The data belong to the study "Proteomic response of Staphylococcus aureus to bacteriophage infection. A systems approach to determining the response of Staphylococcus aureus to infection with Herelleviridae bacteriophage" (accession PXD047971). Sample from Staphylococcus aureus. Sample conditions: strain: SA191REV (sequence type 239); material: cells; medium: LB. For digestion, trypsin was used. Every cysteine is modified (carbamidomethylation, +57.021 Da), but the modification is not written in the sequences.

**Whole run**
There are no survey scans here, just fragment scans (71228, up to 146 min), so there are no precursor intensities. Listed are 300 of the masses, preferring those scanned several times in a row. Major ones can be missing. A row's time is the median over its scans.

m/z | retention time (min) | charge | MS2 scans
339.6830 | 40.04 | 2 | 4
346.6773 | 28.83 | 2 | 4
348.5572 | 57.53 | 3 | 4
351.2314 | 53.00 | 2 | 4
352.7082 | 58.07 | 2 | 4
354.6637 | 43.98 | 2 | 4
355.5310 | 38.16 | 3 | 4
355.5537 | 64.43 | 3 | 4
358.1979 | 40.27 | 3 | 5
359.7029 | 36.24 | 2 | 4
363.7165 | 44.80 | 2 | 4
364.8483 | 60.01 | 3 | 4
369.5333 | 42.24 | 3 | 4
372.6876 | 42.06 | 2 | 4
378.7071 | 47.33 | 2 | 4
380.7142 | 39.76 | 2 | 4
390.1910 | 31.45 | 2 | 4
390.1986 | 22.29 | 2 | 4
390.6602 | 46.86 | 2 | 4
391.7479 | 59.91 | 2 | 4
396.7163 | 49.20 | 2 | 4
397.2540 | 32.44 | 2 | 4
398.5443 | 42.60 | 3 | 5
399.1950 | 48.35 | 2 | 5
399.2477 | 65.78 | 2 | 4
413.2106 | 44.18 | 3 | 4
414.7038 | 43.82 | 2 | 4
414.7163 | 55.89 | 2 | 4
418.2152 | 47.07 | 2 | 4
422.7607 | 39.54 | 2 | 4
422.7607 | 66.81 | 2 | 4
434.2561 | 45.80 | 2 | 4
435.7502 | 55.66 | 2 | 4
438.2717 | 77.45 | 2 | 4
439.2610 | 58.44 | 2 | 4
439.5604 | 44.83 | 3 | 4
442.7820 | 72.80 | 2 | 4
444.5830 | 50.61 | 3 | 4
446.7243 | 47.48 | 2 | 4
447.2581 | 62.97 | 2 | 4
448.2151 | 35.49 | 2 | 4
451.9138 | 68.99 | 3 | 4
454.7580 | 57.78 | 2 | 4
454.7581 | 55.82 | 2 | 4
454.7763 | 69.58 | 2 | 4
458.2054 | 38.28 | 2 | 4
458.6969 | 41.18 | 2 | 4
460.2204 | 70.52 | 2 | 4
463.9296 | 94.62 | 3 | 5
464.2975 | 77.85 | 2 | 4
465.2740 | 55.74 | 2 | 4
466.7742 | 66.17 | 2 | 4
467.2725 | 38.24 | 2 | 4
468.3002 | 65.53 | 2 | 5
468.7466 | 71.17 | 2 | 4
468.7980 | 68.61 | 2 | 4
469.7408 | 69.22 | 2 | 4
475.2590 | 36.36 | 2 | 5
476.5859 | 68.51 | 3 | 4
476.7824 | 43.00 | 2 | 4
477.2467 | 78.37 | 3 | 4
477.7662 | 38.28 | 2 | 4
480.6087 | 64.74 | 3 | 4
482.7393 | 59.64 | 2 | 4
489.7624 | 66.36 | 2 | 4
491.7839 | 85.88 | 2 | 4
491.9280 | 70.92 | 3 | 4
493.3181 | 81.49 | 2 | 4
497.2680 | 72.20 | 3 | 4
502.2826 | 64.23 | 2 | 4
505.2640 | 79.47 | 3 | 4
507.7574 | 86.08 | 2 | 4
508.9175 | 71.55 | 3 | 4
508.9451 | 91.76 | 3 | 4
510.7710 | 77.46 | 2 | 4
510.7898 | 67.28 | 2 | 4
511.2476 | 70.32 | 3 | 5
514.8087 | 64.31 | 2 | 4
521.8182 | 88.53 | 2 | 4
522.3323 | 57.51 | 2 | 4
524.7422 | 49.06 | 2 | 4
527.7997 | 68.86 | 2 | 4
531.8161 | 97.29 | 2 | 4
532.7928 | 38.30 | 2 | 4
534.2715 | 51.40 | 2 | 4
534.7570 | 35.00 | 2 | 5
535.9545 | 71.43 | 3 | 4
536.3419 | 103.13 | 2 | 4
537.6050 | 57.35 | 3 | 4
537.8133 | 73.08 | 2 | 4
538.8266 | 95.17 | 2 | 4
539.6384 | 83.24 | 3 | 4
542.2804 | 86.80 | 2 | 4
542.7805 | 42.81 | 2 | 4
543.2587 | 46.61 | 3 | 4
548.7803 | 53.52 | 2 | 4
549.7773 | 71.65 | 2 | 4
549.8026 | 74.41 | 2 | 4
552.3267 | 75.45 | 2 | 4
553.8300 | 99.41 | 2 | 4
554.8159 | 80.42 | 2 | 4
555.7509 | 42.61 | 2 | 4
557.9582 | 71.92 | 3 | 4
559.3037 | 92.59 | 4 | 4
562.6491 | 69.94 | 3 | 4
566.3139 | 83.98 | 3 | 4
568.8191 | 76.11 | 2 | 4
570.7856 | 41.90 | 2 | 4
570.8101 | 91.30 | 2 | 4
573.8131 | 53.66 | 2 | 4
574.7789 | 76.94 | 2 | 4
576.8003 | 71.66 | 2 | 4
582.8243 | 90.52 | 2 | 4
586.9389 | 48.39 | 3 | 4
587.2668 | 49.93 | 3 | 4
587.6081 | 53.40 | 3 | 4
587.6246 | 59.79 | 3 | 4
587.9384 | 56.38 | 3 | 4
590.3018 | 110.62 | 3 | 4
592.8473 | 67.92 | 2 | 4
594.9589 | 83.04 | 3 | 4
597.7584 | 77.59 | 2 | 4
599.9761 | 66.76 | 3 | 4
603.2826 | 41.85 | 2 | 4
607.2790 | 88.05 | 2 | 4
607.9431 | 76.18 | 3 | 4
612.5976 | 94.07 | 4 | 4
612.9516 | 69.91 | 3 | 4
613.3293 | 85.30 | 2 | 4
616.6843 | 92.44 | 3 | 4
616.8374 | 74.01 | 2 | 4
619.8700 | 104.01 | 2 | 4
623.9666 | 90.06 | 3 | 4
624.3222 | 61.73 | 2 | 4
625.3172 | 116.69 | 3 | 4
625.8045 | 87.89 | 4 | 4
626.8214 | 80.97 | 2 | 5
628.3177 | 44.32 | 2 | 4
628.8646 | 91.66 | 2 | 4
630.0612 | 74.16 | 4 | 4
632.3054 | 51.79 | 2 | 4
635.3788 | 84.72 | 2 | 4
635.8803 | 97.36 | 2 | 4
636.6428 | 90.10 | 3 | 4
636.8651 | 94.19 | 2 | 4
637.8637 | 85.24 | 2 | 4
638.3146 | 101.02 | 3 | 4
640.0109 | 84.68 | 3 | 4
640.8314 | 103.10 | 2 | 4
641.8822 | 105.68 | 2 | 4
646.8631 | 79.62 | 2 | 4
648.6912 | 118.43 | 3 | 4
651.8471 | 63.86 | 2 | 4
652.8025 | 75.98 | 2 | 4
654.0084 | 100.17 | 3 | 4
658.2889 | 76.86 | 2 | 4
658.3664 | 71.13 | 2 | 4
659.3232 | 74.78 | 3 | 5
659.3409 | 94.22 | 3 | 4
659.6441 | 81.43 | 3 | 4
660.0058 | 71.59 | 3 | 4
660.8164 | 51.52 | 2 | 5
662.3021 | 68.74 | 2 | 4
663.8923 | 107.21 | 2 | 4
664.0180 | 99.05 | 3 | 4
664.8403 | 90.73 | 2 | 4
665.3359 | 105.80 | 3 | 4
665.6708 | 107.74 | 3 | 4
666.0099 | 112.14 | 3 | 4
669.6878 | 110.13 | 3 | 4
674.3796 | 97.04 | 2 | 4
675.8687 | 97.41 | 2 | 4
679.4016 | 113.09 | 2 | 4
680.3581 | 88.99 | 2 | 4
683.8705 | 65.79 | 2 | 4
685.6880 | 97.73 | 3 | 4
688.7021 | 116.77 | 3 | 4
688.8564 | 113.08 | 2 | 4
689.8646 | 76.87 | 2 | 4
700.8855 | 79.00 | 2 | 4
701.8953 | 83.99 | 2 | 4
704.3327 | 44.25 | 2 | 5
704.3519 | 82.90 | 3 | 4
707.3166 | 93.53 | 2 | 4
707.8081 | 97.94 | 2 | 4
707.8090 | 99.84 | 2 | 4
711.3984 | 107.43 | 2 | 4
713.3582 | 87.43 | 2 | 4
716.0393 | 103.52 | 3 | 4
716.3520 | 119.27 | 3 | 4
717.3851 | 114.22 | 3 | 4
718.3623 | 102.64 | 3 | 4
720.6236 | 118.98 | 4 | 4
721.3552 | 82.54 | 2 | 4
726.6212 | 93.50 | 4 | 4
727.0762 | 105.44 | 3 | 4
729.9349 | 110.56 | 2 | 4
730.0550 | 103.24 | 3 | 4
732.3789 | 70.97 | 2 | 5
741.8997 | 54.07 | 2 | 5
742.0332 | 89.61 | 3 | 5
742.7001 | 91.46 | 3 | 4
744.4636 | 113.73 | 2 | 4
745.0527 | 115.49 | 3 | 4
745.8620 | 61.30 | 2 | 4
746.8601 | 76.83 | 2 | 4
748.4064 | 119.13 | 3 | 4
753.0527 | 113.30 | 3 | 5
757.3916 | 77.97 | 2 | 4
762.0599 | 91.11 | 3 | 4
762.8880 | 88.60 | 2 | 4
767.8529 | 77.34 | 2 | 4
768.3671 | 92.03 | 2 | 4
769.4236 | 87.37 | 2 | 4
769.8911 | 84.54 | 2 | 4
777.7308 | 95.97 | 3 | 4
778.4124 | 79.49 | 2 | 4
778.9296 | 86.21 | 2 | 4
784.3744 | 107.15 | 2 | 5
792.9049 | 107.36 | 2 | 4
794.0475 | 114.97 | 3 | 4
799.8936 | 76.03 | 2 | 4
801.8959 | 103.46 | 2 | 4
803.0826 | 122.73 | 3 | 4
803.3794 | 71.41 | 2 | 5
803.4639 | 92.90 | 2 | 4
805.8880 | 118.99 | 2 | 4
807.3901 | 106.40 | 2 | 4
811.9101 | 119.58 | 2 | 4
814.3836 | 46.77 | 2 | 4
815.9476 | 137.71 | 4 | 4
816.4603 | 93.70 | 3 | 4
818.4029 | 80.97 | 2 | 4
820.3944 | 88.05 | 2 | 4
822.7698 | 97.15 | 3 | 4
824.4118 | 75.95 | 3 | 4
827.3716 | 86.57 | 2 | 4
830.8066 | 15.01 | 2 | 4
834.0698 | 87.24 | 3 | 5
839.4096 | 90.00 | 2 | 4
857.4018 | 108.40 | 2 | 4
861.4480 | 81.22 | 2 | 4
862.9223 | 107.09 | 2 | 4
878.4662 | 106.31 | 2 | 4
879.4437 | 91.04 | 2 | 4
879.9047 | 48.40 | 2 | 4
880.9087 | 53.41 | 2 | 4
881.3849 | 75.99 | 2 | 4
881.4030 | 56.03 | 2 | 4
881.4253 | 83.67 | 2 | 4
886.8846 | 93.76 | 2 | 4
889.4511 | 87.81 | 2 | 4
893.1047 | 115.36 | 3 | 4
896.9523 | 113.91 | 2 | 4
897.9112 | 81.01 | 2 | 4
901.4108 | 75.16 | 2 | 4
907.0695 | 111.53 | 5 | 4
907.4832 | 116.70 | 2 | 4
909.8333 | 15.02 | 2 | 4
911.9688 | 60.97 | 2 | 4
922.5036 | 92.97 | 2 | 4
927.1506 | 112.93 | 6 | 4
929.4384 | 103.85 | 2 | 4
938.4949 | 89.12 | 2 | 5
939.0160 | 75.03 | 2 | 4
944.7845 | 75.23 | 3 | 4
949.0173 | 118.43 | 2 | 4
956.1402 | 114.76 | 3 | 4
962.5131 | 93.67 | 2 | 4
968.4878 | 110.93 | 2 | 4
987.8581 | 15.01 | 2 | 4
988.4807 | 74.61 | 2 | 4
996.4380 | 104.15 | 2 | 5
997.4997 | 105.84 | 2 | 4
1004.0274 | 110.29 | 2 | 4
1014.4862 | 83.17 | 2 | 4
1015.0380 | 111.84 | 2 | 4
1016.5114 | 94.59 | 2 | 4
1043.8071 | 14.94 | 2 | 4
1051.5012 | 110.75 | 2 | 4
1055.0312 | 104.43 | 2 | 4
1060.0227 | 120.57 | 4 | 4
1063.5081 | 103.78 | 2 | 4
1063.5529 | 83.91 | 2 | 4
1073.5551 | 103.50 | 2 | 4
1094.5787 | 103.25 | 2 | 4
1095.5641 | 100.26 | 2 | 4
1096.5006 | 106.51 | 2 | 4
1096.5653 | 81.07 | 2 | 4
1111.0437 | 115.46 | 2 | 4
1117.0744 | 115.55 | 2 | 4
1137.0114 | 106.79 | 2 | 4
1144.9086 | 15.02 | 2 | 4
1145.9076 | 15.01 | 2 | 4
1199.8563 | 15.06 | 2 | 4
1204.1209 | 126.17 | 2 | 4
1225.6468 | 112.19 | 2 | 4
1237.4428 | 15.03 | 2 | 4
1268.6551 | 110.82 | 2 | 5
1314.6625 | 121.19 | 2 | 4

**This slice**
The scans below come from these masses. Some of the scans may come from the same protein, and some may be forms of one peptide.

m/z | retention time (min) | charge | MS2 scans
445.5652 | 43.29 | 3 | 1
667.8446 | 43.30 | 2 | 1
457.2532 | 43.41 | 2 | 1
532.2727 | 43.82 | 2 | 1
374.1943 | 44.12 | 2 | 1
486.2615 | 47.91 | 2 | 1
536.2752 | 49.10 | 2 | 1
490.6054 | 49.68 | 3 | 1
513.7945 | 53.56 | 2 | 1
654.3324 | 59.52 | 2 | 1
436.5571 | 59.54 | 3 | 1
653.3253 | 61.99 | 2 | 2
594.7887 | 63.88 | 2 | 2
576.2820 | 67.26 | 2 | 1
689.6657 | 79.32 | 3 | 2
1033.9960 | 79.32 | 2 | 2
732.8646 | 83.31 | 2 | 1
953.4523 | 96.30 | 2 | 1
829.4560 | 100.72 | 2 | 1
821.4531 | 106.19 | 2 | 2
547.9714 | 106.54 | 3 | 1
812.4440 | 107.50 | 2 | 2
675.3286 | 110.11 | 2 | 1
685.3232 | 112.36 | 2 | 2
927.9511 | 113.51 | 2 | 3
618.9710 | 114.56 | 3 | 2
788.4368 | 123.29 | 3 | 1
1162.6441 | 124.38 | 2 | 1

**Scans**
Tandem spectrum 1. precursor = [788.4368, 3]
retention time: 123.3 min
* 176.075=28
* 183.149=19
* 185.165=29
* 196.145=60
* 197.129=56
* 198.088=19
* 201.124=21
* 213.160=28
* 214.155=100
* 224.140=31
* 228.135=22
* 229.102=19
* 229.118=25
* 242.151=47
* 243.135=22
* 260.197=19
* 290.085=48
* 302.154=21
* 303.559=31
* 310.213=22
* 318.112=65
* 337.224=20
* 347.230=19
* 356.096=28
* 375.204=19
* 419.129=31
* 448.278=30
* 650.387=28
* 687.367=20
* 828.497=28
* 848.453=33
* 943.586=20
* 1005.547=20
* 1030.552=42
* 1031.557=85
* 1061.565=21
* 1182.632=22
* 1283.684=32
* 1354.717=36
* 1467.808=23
Peptide candidates:
#1 QIIVVDPMLATGASAIEAITSLK, carrying a sodium ion in place of a proton (+21.982 Da) at an undetermined site, 40%
Interpreted peaks: 260.197 (y2 +LK), 347.230 (y3 +S), 448.278 (y4 +T), 1182.632 (y12), 1283.684 (y13 +T), 1354.717 (y14 +A), 848.453 (y17(2+) +PML), 242.151 (b2 +QI), 224.140 (b2-H2O), 337.224 (b3-H2O), 650.387 (b6-H2O), 214.155 (a2)

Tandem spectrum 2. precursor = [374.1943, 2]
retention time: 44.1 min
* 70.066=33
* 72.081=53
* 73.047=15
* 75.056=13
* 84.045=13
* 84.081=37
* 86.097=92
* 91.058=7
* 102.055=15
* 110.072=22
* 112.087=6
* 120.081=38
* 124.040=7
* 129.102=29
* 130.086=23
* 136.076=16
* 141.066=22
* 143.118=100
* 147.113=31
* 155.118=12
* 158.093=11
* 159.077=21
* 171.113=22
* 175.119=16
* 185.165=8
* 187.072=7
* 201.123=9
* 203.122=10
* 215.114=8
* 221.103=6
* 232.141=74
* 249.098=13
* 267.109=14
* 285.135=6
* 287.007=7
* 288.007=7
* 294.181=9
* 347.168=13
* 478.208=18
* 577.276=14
Peptide candidates:
#1 GIVMDGR, 99%
Interpreted peaks: 175.119 (y1 +R), 232.141 (y2 +G), 347.168 (y3 +D), 478.208 (y4 +M), 577.276 (y5 +V), 171.113 (b2 +GI), 158.093 (y1-NH3), 215.114 (y2-NH3), 143.118 (a2), 72.081 (V immonium), 86.097 (L/I immonium), 112.087 (R-NH3 immonium)

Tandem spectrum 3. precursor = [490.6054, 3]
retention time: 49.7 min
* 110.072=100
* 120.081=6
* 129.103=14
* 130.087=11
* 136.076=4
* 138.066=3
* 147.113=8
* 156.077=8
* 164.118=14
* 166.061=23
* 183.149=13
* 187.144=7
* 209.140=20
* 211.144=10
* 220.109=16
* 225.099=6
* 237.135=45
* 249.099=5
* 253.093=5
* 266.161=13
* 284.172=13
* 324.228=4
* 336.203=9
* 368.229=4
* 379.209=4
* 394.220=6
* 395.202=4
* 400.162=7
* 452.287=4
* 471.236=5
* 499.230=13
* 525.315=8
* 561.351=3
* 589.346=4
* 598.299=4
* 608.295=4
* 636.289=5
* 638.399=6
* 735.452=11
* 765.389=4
Peptide candidates:
#1 VHVFDHPLIQHK, 99%
Interpreted peaks: 147.113 (y1 +K), 284.172 (y2 +H), 525.315 (y4 +IQ), 638.399 (y5 +L), 735.452 (y6 +P), 368.229 (y6(2+)), 237.135 (b2 +VH), 336.203 (b3 +V), 598.299 (b5 +FD), 129.103 (y1-H2O), 130.087 (y1-NH3), 266.161 (y2-H2O), 394.220 (y3-H2O), 395.202 (y3-NH3), 209.140 (a2), 183.149 (internal-PL-CO), 211.144 (internal-PL), 225.099 (internal-DH-CO), 253.093 (internal-DH), 324.228 (internal-PLI), 379.209 (internal-IQH), 400.162 (internal-FDH), 452.287 (internal-PLIQ), 499.230 (internal-HVFD), 589.346 (internal-PLIQH), 110.072 (H immonium), 120.081 (F immonium)

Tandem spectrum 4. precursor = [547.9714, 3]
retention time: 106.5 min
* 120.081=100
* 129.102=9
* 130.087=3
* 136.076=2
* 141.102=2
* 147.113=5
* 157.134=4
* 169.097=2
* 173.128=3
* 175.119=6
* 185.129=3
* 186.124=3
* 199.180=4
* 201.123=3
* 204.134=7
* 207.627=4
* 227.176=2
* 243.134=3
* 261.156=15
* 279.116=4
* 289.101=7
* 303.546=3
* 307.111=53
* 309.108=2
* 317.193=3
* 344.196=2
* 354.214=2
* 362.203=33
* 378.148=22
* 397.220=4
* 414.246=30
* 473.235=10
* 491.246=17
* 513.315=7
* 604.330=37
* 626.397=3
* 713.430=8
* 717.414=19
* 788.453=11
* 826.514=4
Peptide candidates:
#1 AGLGMTDGILSLVPAAR, 90%
Interpreted peaks: 175.119 (y1 +R), 317.193 (y3 +AA), 414.246 (y4 +P), 207.627 (y4(2+)), 513.315 (y5 +V), 626.397 (y6 +L), 713.430 (y7 +S), 826.514 (y8 +L), 397.220 (y4-NH3)

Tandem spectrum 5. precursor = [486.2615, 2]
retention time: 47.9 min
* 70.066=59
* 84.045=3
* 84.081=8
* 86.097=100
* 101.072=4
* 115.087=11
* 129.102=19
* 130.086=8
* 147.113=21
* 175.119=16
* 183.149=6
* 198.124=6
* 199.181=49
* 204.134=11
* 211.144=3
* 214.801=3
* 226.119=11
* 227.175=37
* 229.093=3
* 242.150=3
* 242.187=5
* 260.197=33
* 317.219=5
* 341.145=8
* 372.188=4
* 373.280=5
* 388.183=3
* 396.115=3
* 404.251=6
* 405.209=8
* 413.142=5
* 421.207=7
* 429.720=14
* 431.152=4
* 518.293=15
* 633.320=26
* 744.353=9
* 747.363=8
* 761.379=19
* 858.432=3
Peptide candidates:
#1 LPQDITER, 99%
Interpreted peaks: 175.119 (y1 +R), 405.209 (y3 +TE), 518.293 (y4 +I), 633.320 (y5 +D), 761.379 (y6 +Q), 858.432 (y7 +P), 429.720 (y7(2+)), 211.144 (b2 +LP), 388.183 (y3-NH3), 744.353 (y6-NH3), 372.188 (y6-H2O(2+)), 421.207 (y7-NH3(2+)), 183.149 (a2), 198.124 (internal-PQ-CO), 226.119 (internal-PQ), 341.145 (internal-PQD), 70.066 (P immonium), 84.045 (E-H2O immonium), 86.097 (L/I immonium), 101.072 (Q immonium)

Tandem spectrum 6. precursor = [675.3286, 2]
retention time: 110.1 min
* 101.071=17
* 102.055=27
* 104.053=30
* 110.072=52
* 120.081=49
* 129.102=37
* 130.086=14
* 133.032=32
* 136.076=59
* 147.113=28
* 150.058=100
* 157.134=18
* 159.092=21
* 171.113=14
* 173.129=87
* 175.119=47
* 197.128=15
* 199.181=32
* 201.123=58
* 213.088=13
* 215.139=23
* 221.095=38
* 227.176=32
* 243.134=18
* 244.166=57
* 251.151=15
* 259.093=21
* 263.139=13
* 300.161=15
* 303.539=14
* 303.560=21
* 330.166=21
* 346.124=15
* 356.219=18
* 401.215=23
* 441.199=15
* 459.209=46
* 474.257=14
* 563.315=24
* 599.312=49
Peptide candidates:
#1 SIEEVTDEILAM, 80%
Interpreted peaks: 150.058 (y1 +M), 221.095 (y2 +A), 201.123 (b2 +SI), 330.166 (b3 +E), 459.209 (b4 +E), 441.199 (b4-H2O), 173.129 (a2), 346.124 (internal-TDE), 356.219 (internal-EIL), 102.055 (E immonium), 104.053 (M immonium)

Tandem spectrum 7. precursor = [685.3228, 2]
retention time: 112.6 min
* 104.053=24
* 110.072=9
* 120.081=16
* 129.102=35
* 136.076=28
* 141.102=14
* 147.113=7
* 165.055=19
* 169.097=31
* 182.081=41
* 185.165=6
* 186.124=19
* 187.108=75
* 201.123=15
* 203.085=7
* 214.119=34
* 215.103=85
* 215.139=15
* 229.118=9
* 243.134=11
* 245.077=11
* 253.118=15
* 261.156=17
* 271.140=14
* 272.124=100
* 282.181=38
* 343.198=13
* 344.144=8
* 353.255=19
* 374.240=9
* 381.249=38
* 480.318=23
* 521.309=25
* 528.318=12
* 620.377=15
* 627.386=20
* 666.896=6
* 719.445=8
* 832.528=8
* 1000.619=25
Peptide candidates:
#1 ELVDEVGMLMAY, 60%
Interpreted peaks: 182.081 (y1 +Y), 253.118 (y2 +A), 243.134 (b2 +EL), 215.139 (a2), 104.053 (M immonium), 136.076 (Y immonium)

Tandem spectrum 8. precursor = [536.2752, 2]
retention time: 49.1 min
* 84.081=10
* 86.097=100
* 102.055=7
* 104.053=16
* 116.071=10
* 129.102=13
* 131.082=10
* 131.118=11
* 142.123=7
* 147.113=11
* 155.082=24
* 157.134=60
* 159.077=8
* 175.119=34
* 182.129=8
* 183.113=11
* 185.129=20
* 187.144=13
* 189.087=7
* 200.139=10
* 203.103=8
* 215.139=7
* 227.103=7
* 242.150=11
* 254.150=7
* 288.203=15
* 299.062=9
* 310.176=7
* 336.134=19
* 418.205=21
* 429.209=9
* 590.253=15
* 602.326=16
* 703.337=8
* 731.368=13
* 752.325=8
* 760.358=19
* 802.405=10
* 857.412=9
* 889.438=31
Peptide candidates:
#1 ITPGLGDAGDR, 99%
Interpreted peaks: 175.119 (y1 +R), 418.205 (y4 +AGD), 590.253 (y6 +GD), 703.337 (y7 +L), 760.358 (y8 +G), 857.412 (y9 +P), 429.209 (y9(2+)), 215.139 (b2 +IT), 187.144 (a2), 86.097 (L/I immonium)

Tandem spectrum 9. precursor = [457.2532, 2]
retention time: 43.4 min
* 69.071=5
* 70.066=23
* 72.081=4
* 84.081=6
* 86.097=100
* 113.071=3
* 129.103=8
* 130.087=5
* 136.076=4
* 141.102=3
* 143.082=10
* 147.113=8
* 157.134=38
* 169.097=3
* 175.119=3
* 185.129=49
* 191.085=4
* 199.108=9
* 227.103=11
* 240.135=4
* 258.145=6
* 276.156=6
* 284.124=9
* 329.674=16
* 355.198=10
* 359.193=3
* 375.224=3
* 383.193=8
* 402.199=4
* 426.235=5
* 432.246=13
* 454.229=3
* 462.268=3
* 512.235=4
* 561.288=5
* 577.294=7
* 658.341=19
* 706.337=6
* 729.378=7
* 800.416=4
Peptide candidates:
#1 IAAPEGVEK, 99%
Interpreted peaks: 147.113 (y1 +K), 276.156 (y2 +E), 375.224 (y3 +V), 432.246 (y4 +G), 561.288 (y5 +E), 658.341 (y6 +P), 329.674 (y6(2+)), 729.378 (y7 +A), 800.416 (y8 +A), 185.129 (b2 +IA), 129.103 (y1-H2O), 130.087 (y1-NH3), 258.145 (y2-H2O), 157.134 (a2), 141.102 (internal-AP-CO), 143.082 (internal-AA), 169.097 (internal-AP), 199.108 (internal-PE-CO), 227.103 (internal-PE), 240.135 (internal-AAP), 284.124 (internal-PEG), 383.193 (internal-PEGV), 512.235 (internal-PEGVE), 70.066 (P immonium), 72.081 (V immonium), 84.081 (K-NH3 immonium), 86.097 (L/I immonium)

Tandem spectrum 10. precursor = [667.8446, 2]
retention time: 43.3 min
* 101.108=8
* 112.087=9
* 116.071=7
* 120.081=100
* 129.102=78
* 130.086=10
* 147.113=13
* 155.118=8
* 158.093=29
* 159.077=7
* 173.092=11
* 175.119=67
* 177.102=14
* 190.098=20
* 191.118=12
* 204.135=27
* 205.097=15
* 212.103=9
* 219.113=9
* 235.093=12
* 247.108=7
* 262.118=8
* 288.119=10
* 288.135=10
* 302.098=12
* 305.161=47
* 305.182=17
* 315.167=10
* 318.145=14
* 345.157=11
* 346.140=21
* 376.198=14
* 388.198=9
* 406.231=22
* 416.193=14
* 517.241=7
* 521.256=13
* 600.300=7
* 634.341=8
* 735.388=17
Peptide candidates:
#1 KADDAVTLDTTGK, 99%
Interpreted peaks: 147.113 (y1 +K), 204.135 (y2 +G), 305.182 (y3 +T), 406.231 (y4 +T), 521.256 (y5 +D), 634.341 (y6 +L), 735.388 (y7 +T), 315.167 (b3 +KAD), 600.300 (b6 +DAV), 129.102 (y1-H2O), 130.086 (y1-NH3), 101.108 (a1), 302.098 (internal-ADD)

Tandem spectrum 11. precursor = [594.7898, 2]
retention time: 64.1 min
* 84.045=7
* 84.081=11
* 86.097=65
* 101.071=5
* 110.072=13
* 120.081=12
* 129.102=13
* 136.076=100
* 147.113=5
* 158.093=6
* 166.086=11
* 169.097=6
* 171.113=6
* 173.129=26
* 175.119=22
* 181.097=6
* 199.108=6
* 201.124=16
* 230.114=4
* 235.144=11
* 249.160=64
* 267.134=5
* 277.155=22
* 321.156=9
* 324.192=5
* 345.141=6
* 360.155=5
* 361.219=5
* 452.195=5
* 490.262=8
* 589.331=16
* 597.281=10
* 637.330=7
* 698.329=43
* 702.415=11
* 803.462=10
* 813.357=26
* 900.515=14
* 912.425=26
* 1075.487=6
Peptide candidates:
#1 IYVDTGAMYR, 99%
Interpreted peaks: 175.119 (y1 +R), 597.281 (y5), 698.329 (y6 +T), 813.357 (y7 +D), 912.425 (y8 +V), 1075.487 (y9 +Y), 277.155 (b2 +IY), 158.093 (y1-NH3), 321.156 (y2-NH3), 452.195 (y3-NH3), 249.160 (a2), 230.114 (internal-TGA), 345.141 (internal-DTGA), 86.097 (L/I immonium), 136.076 (Y immonium)

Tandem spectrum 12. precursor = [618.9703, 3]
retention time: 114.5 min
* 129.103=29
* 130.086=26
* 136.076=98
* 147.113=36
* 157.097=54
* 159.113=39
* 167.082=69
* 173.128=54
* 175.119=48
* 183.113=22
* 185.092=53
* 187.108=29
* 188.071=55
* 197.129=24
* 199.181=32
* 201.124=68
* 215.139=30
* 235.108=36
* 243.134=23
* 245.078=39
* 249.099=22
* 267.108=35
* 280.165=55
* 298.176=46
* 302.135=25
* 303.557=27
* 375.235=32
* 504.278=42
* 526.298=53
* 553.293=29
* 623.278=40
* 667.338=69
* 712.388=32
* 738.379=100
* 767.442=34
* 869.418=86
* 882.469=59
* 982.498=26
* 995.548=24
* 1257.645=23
Peptide candidates:
#1 ELVDEVGMLMAYEVTR, 99%
Interpreted peaks: 175.119 (y1 +R), 375.235 (y3 +VT), 504.278 (y4 +E), 667.338 (y5 +Y), 738.379 (y6 +A), 869.418 (y7 +M), 982.498 (y8 +L), 243.134 (b2 +EL), 215.139 (a2), 136.076 (Y immonium)

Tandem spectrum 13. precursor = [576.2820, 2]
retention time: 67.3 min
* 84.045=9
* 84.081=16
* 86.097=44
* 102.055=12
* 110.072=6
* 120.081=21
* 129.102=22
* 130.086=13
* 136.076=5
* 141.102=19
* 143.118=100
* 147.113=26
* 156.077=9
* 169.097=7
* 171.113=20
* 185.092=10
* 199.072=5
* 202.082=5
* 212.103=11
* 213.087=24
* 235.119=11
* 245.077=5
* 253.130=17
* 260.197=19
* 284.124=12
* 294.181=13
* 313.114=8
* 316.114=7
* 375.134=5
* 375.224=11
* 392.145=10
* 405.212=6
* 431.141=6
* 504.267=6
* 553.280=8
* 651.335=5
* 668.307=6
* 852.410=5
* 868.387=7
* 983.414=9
Peptide candidates:
#1 GIESNFEDLK, 99%
Interpreted peaks: 147.113 (y1 +K), 260.197 (y2 +L), 375.224 (y3 +D), 504.267 (y4 +E), 651.335 (y5 +F), 852.410 (y7 +SN), 171.113 (b2 +GI), 129.102 (y1-H2O), 130.086 (y1-NH3), 143.118 (a2), 202.082 (internal-SN), 245.077 (internal-ED), 392.145 (internal-FED), 84.045 (E-H2O immonium), 84.081 (K-NH3 immonium), 86.097 (L/I immonium), 102.055 (E immonium), 120.081 (F immonium)

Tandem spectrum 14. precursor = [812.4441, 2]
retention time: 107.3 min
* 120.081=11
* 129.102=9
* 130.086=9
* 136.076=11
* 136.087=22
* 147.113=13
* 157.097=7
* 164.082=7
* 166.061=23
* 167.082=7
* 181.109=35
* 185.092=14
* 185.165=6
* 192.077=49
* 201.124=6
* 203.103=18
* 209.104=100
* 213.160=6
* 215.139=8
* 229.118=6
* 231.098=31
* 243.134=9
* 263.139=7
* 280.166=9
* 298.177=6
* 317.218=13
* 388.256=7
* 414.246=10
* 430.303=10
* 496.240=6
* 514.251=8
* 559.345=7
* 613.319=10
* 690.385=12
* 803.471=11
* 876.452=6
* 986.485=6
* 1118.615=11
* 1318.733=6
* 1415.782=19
Peptide candidates:
#1 AGLGMT(-18.01)DGILSLVPAAR, 15%
#2 VGSVYRGEQM(+15.99)KLLK, 15%
#3 AGLGMTD(-18.01)GILSLVPAAR, 15%
#4 AGLGMTDGILS(-18.01)LVPAAR, 10%
Interpreted peaks, assuming the first: 414.246 (y4)

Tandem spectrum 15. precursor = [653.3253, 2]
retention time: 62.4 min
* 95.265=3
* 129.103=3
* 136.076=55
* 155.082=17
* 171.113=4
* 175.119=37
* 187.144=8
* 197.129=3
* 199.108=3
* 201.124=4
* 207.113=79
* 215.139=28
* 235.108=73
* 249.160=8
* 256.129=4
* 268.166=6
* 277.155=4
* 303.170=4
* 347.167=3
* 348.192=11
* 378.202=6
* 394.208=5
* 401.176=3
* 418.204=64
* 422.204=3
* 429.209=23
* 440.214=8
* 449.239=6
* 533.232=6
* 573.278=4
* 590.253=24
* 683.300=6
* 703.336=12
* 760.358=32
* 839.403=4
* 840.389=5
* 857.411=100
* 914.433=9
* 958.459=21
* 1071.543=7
Relative to scan 8, this peptide measures about 234.10 Da heavier. Recurring here: that scan's y1, y4, y6, y7, y8, y9 and y9(2+). Shifted by that mass: that scan's b2 to 449.239 (b4 here).
Peptide candidates:
#1 AYITPGLGDAGDR, 99%
Interpreted peaks: 175.119 (y1 +R), 347.167 (y3 +GD), 418.204 (y4 +A), 533.232 (y5 +D), 590.253 (y6 +G), 703.336 (y7 +L), 760.358 (y8 +G), 857.411 (y9 +P), 429.209 (y9(2+)), 958.459 (y10 +T), 1071.543 (y11 +I), 235.108 (b2 +AY), 348.192 (b3 +I), 449.239 (b4 +T), 401.176 (y4-NH3), 839.403 (y9-H2O), 840.389 (y9-NH3), 207.113 (a2), 155.082 (internal-PG), 171.113 (internal-GL), 187.144 (internal-IT-CO), 197.129 (internal-IT-H2O), 199.108 (internal-TP), 215.139 (internal-IT), 249.160 (internal-YI-CO), 256.129 (internal-TPG), 268.166 (internal-PGL), 277.155 (internal-YI), 378.202 (internal-YIT), 440.214 (internal-PGLGD), 136.076 (Y immonium)

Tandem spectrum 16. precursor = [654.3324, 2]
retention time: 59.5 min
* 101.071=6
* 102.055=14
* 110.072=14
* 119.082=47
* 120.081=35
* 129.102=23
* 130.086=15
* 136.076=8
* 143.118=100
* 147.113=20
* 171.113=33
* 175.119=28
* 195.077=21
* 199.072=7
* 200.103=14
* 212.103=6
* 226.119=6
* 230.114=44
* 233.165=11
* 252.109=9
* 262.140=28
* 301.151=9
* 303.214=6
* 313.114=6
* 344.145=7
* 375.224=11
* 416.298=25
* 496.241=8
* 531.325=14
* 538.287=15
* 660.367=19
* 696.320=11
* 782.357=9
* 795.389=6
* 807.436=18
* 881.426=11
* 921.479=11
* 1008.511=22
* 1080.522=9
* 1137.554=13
Relative to scan 13, the neutral mass is about 156.10 Da heavier. The peaks in common include scan 13's b2. Shifted by that mass: scan 13's y1 to 303.214 (y2 here), y2 to 416.298 (y3 here), y3 to 531.325 (y4 here), y4 to 660.367 (y5 here), y5 to 807.436 (y6 here).
Peptide candidates:
#1 GIESNFEDLKR, 99%
Interpreted peaks: 175.119 (y1 +R), 303.214 (y2 +K), 416.298 (y3 +L), 531.325 (y4 +D), 660.367 (y5 +E), 807.436 (y6 +F), 921.479 (y7 +N), 1008.511 (y8 +S), 1137.554 (y9 +E), 171.113 (b2 +GI), 496.241 (y8-NH3(2+)), 143.118 (a2), 102.055 (E immonium), 120.081 (F immonium)

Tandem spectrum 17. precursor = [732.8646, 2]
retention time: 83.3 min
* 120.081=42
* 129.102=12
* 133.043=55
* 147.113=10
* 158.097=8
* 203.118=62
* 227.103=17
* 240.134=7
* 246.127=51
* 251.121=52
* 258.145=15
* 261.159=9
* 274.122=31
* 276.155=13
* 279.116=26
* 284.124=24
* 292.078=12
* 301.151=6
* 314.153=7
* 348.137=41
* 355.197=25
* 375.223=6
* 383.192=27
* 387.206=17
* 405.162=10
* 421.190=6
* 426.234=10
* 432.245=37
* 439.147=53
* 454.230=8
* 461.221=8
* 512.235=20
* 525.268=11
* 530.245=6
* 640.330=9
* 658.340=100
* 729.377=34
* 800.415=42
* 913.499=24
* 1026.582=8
Relative to scan 9, this peptide measures about 551.22 Da heavier. Shared peaks include scan 9's y1, y2, y3, y4, y6, y7 and y8.
Peptide candidates:
#1 FMCLIAAPEGVEK, 99%
Interpreted peaks: 147.113 (y1 +K), 276.155 (y2 +E), 375.223 (y3 +V), 432.245 (y4 +G), 658.340 (y6 +PE), 729.377 (y7 +A), 800.415 (y8 +A), 913.499 (y9 +I), 1026.582 (y10 +L), 279.116 (b2 +FM), 439.147 (b3 +C), 129.102 (y1-H2O), 258.145 (y2-H2O), 640.330 (y6-H2O), 251.121 (a2), 227.103 (internal-PE), 240.134 (internal-AAP), 246.127 (internal-CL-CO), 274.122 (internal-CL), 284.124 (internal-PEG), 292.078 (internal-MC), 383.192 (internal-PEGV), 387.206 (internal-CLI), 405.162 (internal-MCL), 512.235 (internal-PEGVE), 120.081 (F immonium), 133.043 (C(cam) immonium)

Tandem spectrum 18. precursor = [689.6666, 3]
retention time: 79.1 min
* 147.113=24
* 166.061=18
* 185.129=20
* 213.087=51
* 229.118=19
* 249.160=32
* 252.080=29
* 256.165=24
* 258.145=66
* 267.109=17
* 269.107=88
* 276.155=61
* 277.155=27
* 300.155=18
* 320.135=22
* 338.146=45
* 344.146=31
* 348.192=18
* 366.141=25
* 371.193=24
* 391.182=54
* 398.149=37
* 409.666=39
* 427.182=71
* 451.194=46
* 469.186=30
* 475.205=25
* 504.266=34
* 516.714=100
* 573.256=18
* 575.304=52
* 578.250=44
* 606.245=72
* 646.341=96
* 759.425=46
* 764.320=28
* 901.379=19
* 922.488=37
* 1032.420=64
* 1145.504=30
Peptide candidates:
#1 MHEAHPDVDIYIAALDEK, 99%
Interpreted peaks: 147.113 (y1 +K), 276.155 (y2 +E), 391.182 (y3 +D), 504.266 (y4 +L), 575.304 (y5 +A), 646.341 (y6 +A), 759.425 (y7 +I), 922.488 (y8 +Y), 269.107 (b2 +MH), 398.149 (b3 +E), 469.186 (b4 +A), 606.245 (b5 +H), 409.666 (b7(2+) +PD), 1032.420 (b9 +VD), 516.714 (b9(2+)), 1145.504 (b10 +I), 573.256 (b10(2+)), 258.145 (y2-H2O), 578.250 (a5), 185.129 (internal-IA), 213.087 (internal-PD), 229.118 (internal-DI), 249.160 (internal-IY-CO), 256.165 (internal-IAA), 267.109 (internal-HE), 277.155 (internal-IY), 300.155 (internal-ALD), 320.135 (internal-HEA-H2O), 338.146 (internal-HEA), 348.192 (internal-YIA), 371.193 (internal-AALD), 427.182 (internal-PDVD), 475.205 (internal-HEAH)

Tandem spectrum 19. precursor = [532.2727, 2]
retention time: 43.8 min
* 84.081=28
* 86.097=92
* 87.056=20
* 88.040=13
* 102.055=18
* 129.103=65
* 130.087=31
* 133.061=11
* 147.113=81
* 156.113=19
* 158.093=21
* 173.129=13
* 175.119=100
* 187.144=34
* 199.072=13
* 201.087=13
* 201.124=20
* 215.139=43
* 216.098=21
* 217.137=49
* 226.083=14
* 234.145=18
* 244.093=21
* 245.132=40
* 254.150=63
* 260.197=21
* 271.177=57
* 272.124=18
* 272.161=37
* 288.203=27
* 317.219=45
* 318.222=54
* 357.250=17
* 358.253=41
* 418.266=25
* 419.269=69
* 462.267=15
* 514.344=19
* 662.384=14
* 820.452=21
Peptide candidates:
#1 NESATVSSLR, 99%
Interpreted peaks: 175.119 (y1 +R), 288.203 (y2 +L), 462.267 (y4 +SS), 662.384 (y6 +TV), 820.452 (y8 +SA), 244.093 (b2 +NE), 158.093 (y1-NH3), 271.177 (y2-NH3), 226.083 (b2-H2O), 87.056 (a1), 216.098 (a2), 254.150 (internal-ATV-H2O), 272.161 (internal-ATV), 86.097 (L/I immonium), 102.055 (E immonium)

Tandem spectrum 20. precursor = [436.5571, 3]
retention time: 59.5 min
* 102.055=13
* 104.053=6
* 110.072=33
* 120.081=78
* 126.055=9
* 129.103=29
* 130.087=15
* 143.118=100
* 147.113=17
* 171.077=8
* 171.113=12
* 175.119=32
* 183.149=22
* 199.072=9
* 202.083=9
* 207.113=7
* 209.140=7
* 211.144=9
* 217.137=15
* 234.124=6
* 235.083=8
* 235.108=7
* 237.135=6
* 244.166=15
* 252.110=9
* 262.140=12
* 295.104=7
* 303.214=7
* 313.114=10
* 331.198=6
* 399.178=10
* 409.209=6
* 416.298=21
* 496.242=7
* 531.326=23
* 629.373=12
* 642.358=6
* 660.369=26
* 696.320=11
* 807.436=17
The same neutral mass as scan 16, at another charge and at about the same time. Shared peaks include scan 16's b2, y1, y2, y3, y4, y5 and y6.
Peptide candidates:
#1 GIESNFEDLKR, 99%
Interpreted peaks: 175.119 (y1 +R), 303.214 (y2 +K), 416.298 (y3 +L), 531.326 (y4 +D), 660.369 (y5 +E), 807.436 (y6 +F), 171.113 (b2 +GI), 642.358 (y5-H2O), 496.242 (y8-NH3(2+)), 143.118 (a2), 202.083 (internal-SN), 102.055 (E immonium), 120.081 (F immonium)

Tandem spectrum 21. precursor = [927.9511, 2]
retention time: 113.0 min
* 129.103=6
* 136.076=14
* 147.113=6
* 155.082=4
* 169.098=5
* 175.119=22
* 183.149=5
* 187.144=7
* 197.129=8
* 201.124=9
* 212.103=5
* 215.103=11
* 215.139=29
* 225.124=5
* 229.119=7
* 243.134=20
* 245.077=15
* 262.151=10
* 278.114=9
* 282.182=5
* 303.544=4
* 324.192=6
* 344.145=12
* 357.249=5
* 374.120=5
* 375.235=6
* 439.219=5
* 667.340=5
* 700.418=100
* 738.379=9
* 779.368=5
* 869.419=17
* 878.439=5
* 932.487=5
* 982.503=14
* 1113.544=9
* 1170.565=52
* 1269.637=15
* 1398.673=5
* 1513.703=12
The same neutral mass as scan 12, in a different charge state. The peaks in common include that scan's b2, y1, y3, y5, y6, y7 and y8.
Peptide candidates:
#1 ELVDEVGMLMAYEVTR, 99%
Interpreted peaks: 175.119 (y1 +R), 375.235 (y3 +VT), 667.340 (y5 +YE), 738.379 (y6 +A), 869.419 (y7 +M), 982.503 (y8 +L), 1113.544 (y9 +M), 1170.565 (y10 +G), 1269.637 (y11 +V), 1398.673 (y12 +E), 1513.703 (y13 +D), 243.134 (b2 +EL), 225.124 (b2-H2O), 324.192 (b3-H2O), 439.219 (b4-H2O), 215.139 (a2), 201.124 (internal-VT), 215.103 (internal-VD), 229.119 (internal-EV), 245.077 (internal-DE), 344.145 (internal-VDE), 136.076 (Y immonium)

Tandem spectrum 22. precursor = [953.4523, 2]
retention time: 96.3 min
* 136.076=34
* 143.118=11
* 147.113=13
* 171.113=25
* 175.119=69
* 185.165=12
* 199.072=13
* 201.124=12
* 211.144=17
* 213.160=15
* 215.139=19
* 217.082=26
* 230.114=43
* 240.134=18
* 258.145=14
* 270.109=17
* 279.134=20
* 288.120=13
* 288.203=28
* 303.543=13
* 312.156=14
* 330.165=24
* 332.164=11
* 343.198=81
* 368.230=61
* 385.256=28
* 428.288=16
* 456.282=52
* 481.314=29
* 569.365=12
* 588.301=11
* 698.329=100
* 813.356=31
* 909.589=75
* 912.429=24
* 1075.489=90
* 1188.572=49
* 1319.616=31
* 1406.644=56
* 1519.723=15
Against scan 11, this peptide measures about 717.33 Da heavier. The peaks in common include scan 11's y1, y6, y7, y8 and y9.
Peptide candidates:
#1 VASELSMIYVDTGAMYR, 90%
Interpreted peaks: 175.119 (y1 +R), 698.329 (y6), 813.356 (y7 +D), 912.429 (y8 +V), 1075.489 (y9 +Y), 1188.572 (y10 +I), 1319.616 (y11 +M), 1406.644 (y12 +S), 1519.723 (y13 +L), 171.113 (b2 +VA), 258.145 (b3 +S), 240.134 (b3-H2O), 143.118 (a2), 199.072 (internal-SE-H2O), 201.124 (internal-LS), 217.082 (internal-SE), 230.114 (internal-TGA), 270.109 (internal-ASE-H2O), 288.120 (internal-ASE), 312.156 (internal-SEL-H2O), 330.165 (internal-SEL), 332.164 (internal-LSM), 136.076 (Y immonium)

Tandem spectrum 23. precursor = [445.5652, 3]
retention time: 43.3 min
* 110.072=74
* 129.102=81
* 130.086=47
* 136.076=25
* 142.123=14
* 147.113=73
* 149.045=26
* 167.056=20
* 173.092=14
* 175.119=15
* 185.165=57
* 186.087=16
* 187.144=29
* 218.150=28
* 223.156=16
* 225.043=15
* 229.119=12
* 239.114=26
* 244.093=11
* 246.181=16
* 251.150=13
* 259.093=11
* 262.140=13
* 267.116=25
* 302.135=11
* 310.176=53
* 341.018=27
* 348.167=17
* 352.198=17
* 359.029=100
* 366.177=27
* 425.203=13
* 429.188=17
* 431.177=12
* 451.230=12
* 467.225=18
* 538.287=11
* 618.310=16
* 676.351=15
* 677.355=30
Peptide candidates:
#1 KADDAVTLDTTGK, 60%
Interpreted peaks: 147.113 (y1 +K), 129.102 (y1-H2O), 130.086 (y1-NH3)

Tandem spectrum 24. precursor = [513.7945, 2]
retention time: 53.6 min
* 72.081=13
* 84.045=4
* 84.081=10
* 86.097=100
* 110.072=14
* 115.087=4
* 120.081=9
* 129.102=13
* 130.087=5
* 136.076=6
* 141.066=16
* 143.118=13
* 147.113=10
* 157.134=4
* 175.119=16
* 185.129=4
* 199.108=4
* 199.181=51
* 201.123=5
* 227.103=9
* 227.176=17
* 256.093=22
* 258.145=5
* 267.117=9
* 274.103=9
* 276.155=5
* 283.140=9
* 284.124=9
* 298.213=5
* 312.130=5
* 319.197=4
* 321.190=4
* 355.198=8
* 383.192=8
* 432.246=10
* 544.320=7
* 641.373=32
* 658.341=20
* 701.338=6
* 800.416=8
Against scan 9, the neutral mass is about 113.08 Da heavier. The peaks in common include scan 9's y1, y2, y4, y6 and y8. Moved by the same mass: scan 9's b2 to 298.213 (b3 here).
Peptide candidates:
#1 LIAAPEGVEK, 99%
Interpreted peaks: 147.113 (y1 +K), 276.155 (y2 +E), 432.246 (y4 +GV), 658.341 (y6 +PE), 800.416 (y8 +AA), 227.176 (b2 +LI), 298.213 (b3 +A), 129.102 (y1-H2O), 130.087 (y1-NH3), 258.145 (y2-H2O), 199.181 (a2), 157.134 (internal-IA-CO), 185.129 (internal-IA), 199.108 (internal-PE-CO), 227.103 (internal-PE), 284.124 (internal-PEG), 383.192 (internal-PEGV), 72.081 (V immonium), 84.045 (E-H2O immonium), 84.081 (K-NH3 immonium), 86.097 (L/I immonium)

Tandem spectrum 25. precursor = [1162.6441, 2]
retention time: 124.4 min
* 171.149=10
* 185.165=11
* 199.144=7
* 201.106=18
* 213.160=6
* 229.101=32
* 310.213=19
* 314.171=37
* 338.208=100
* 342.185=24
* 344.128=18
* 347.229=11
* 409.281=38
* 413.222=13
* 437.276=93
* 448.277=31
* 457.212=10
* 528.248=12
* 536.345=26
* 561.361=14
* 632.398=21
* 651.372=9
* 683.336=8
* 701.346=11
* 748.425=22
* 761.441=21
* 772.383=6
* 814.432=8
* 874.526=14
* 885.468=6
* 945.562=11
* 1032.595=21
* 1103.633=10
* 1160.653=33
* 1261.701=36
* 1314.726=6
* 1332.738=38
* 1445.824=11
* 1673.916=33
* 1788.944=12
Peptide candidates:
#1 (-17.03)-QIIVVDPMLATGASAIEAITSLK, 99%
Interpreted peaks: 347.229 (y3 +SLK), 448.277 (y4 +T), 561.361 (y5 +I), 632.398 (y6 +A), 761.441 (y7 +E), 874.526 (y8 +I), 945.562 (y9 +A), 1032.595 (y10 +S), 1103.633 (y11 +A), 1160.653 (y12 +G), 1261.701 (y13 +T), 1332.738 (y14 +A), 1445.824 (y15 +L), 1673.916 (y17 +PM), 1788.944 (y18 +D), 338.208 (b3 +(-17.03)-QII), 437.276 (b4 +V), 536.345 (b5 +V), 651.372 (b6 +D), 748.425 (b7 +P), 1314.726 (y14-H2O), 310.213 (a3), 409.281 (a4), 171.149 (internal-VV-CO), 185.165 (internal-IV-CO), 199.144 (internal-VV), 201.106 (internal-PM-CO), 213.160 (internal-IV), 229.101 (internal-PM), 314.171 (internal-VVD), 342.185 (internal-PML), 344.128 (internal-DPM), 413.222 (internal-PMLA), 457.212 (internal-DPML)

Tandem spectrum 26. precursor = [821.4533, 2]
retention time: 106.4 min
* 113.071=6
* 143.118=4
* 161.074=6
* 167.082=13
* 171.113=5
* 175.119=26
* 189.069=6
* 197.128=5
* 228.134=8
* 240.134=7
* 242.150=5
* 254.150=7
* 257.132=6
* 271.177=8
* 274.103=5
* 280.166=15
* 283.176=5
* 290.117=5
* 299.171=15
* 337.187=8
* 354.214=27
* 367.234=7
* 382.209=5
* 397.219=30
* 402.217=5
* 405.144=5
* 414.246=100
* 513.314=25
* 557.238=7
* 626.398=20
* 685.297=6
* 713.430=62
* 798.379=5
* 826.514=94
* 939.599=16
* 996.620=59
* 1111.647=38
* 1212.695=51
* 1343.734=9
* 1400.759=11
The same neutral mass as scan 4, in a different charge state and at about the same time. Shared peaks include scan 4's y1, y4, y5, y6, y7 and y8.
Peptide candidates:
#1 AGLGMTDGILSLVPAAR, 99%
Interpreted peaks: 175.119 (y1 +R), 414.246 (y4 +PAA), 513.314 (y5 +V), 626.398 (y6 +L), 713.430 (y7 +S), 826.514 (y8 +L), 939.599 (y9 +I), 996.620 (y10 +G), 1111.647 (y11 +D), 1212.695 (y12 +T), 1343.734 (y13 +M), 1400.759 (y14 +G), 242.150 (b3 +AGL), 299.171 (b4 +G), 397.219 (y4-NH3), 685.297 (b8-H2O), 798.379 (b9-H2O), 271.177 (a4), 143.118 (internal-GL-CO), 161.074 (internal-GM-CO), 171.113 (internal-GL), 189.069 (internal-GM), 197.128 (internal-VP), 228.134 (internal-GLG), 240.134 (internal-PAA), 274.103 (internal-TDG), 290.117 (internal-GMT), 405.144 (internal-GMTD)

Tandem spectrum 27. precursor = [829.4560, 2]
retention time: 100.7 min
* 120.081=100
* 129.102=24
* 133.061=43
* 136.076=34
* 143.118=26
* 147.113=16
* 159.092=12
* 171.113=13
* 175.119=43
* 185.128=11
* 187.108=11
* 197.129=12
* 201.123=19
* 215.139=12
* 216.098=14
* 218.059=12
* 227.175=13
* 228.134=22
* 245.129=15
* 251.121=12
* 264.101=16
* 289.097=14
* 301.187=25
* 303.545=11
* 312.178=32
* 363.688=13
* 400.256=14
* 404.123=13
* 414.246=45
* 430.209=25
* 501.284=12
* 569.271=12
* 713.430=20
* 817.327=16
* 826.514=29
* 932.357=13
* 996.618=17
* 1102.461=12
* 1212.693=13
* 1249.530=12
Relative to scan 4, this peptide measures about 16.01 Da heavier. The peaks in common include scan 4's y1, y4, y7 and y8.
Peptide candidates:
#1 AGLGM(+15.99)TDGILSLVPAAR, 90%
Interpreted peaks: 175.119 (y1 +R), 414.246 (y4 +PAA), 713.430 (y7 +SLV), 826.514 (y8 +L), 996.618 (y10 +GI), 1212.693 (y12 +TD), 228.134 (internal-GLG)

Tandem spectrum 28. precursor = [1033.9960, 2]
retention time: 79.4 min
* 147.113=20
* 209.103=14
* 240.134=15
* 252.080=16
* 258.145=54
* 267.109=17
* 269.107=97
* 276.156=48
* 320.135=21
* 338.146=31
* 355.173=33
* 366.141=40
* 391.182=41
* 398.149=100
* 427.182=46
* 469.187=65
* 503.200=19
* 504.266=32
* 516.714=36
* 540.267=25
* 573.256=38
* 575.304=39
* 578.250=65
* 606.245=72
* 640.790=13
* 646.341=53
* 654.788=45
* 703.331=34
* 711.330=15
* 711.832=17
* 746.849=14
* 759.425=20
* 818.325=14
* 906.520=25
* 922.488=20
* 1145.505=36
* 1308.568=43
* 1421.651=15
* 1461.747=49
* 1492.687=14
Same neutral mass as scan 18, at another charge and at about the same time. Shared peaks include scan 18's y1, y2, y3, y4, y5, y6, y7 and y8.
Peptide candidates:
#1 MHEAHPDVDIYIAALDEK, 99%
Interpreted peaks: 147.113 (y1 +K), 276.156 (y2 +E), 391.182 (y3 +D), 504.266 (y4 +L), 575.304 (y5 +A), 646.341 (y6 +A), 759.425 (y7 +I), 922.488 (y8 +Y), 1461.747 (y13), 269.107 (b2 +MH), 398.149 (b3 +E), 469.187 (b4 +A), 606.245 (b5 +H), 818.325 (b7 +PD), 516.714 (b9(2+) +VD), 1145.505 (b10 +I), 573.256 (b10(2+)), 1308.568 (b11 +Y), 654.788 (b11(2+)), 1421.651 (b12 +I), 711.330 (b12(2+)), 1492.687 (b13 +A), 746.849 (b13(2+)), 258.145 (y2-H2O), 578.250 (a5), 209.103 (internal-AH), 267.109 (internal-HE), 320.135 (internal-HEA-H2O), 338.146 (internal-HEA), 427.182 (internal-PDVD), 540.267 (internal-PDVDI), 703.331 (internal-PDVDIY), 711.832 (b12(2+) iso1)

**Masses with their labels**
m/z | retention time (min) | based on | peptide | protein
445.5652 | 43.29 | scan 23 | KADDAVTLDTTGK (uncertain) | cmk, if the peptide is right
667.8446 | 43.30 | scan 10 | KADDAVTLDTTGK | cmk
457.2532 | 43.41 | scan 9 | IAAPEGVEK | upp
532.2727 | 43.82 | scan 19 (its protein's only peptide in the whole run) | NESATVSSLR | RNA-binding protein (A0AAU8WPN9) (rests on one peptide)
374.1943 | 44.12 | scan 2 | GIVMDGR | cmk
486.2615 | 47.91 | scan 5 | LPQDITER | upp
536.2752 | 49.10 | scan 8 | ITPGLGDAGDR | upp
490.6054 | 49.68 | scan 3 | VHVFDHPLIQHK | upp
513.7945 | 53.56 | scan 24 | LIAAPEGVEK | upp
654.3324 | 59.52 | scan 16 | GIESNFEDLKR | cmk
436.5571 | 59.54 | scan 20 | GIESNFEDLKR | cmk
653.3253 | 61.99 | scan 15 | AYITPGLGDAGDR | upp
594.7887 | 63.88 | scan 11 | IYVDTGAMYR | cmk
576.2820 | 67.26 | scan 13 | GIESNFEDLK | cmk
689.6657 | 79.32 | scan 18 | MHEAHPDVDIYIAALDEK | upp
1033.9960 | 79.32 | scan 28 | MHEAHPDVDIYIAALDEK | upp
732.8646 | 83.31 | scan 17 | FMCLIAAPEGVEK | upp
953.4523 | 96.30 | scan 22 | VASELSMIYVDTGAMYR | cmk
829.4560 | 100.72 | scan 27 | AGLGM(+15.99)TDGILSLVPAAR | upp
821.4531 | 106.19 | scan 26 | AGLGMTDGILSLVPAAR | upp
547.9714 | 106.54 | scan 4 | AGLGMTDGILSLVPAAR | upp
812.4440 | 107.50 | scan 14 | AGLGMT(-18.01)DGILSLVPAAR (only a guess) | upp, if the peptide is right
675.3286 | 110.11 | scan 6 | SIEEVTDEILAM (uncertain) | cmk, if the peptide is right
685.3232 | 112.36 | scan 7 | ELVDEVGMLMAY (uncertain) | upp, if the peptide is right
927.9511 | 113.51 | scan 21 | ELVDEVGMLMAYEVTR | upp
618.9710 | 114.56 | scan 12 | ELVDEVGMLMAYEVTR | upp
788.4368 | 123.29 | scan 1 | QIIVVDPMLATGASAIEAITSLK with a sodium ion in place of a proton (+21.982 Da) (unlocalised) (only a guess) | upp, if the peptide is right
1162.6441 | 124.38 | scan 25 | (-17.03)-QIIVVDPMLATGASAIEAITSLK | upp

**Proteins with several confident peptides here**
- Scans 2, 10, 11, 13, 16, 20 and 22: 6 peptides of Cytidylate kinase (cmk, P63805). These scans cover residues 23-39, 120-126, 161-171 and 190-202 of its 219 residues. Scans 6 and 23 may belong here too.
- Scans 3, 4, 5, 8, 9, 12, 15, 17, 18, 21, 24, 25, 26, 27 and 28: 11 peptides of Uracil phosphoribosyltransferase (upp, P67395). These scans cover residues 4-15, 31-46, 80-96, 118-148, 157-187 and 192-204 of its 209 residues. Scans 1, 7 and 14 may belong here too.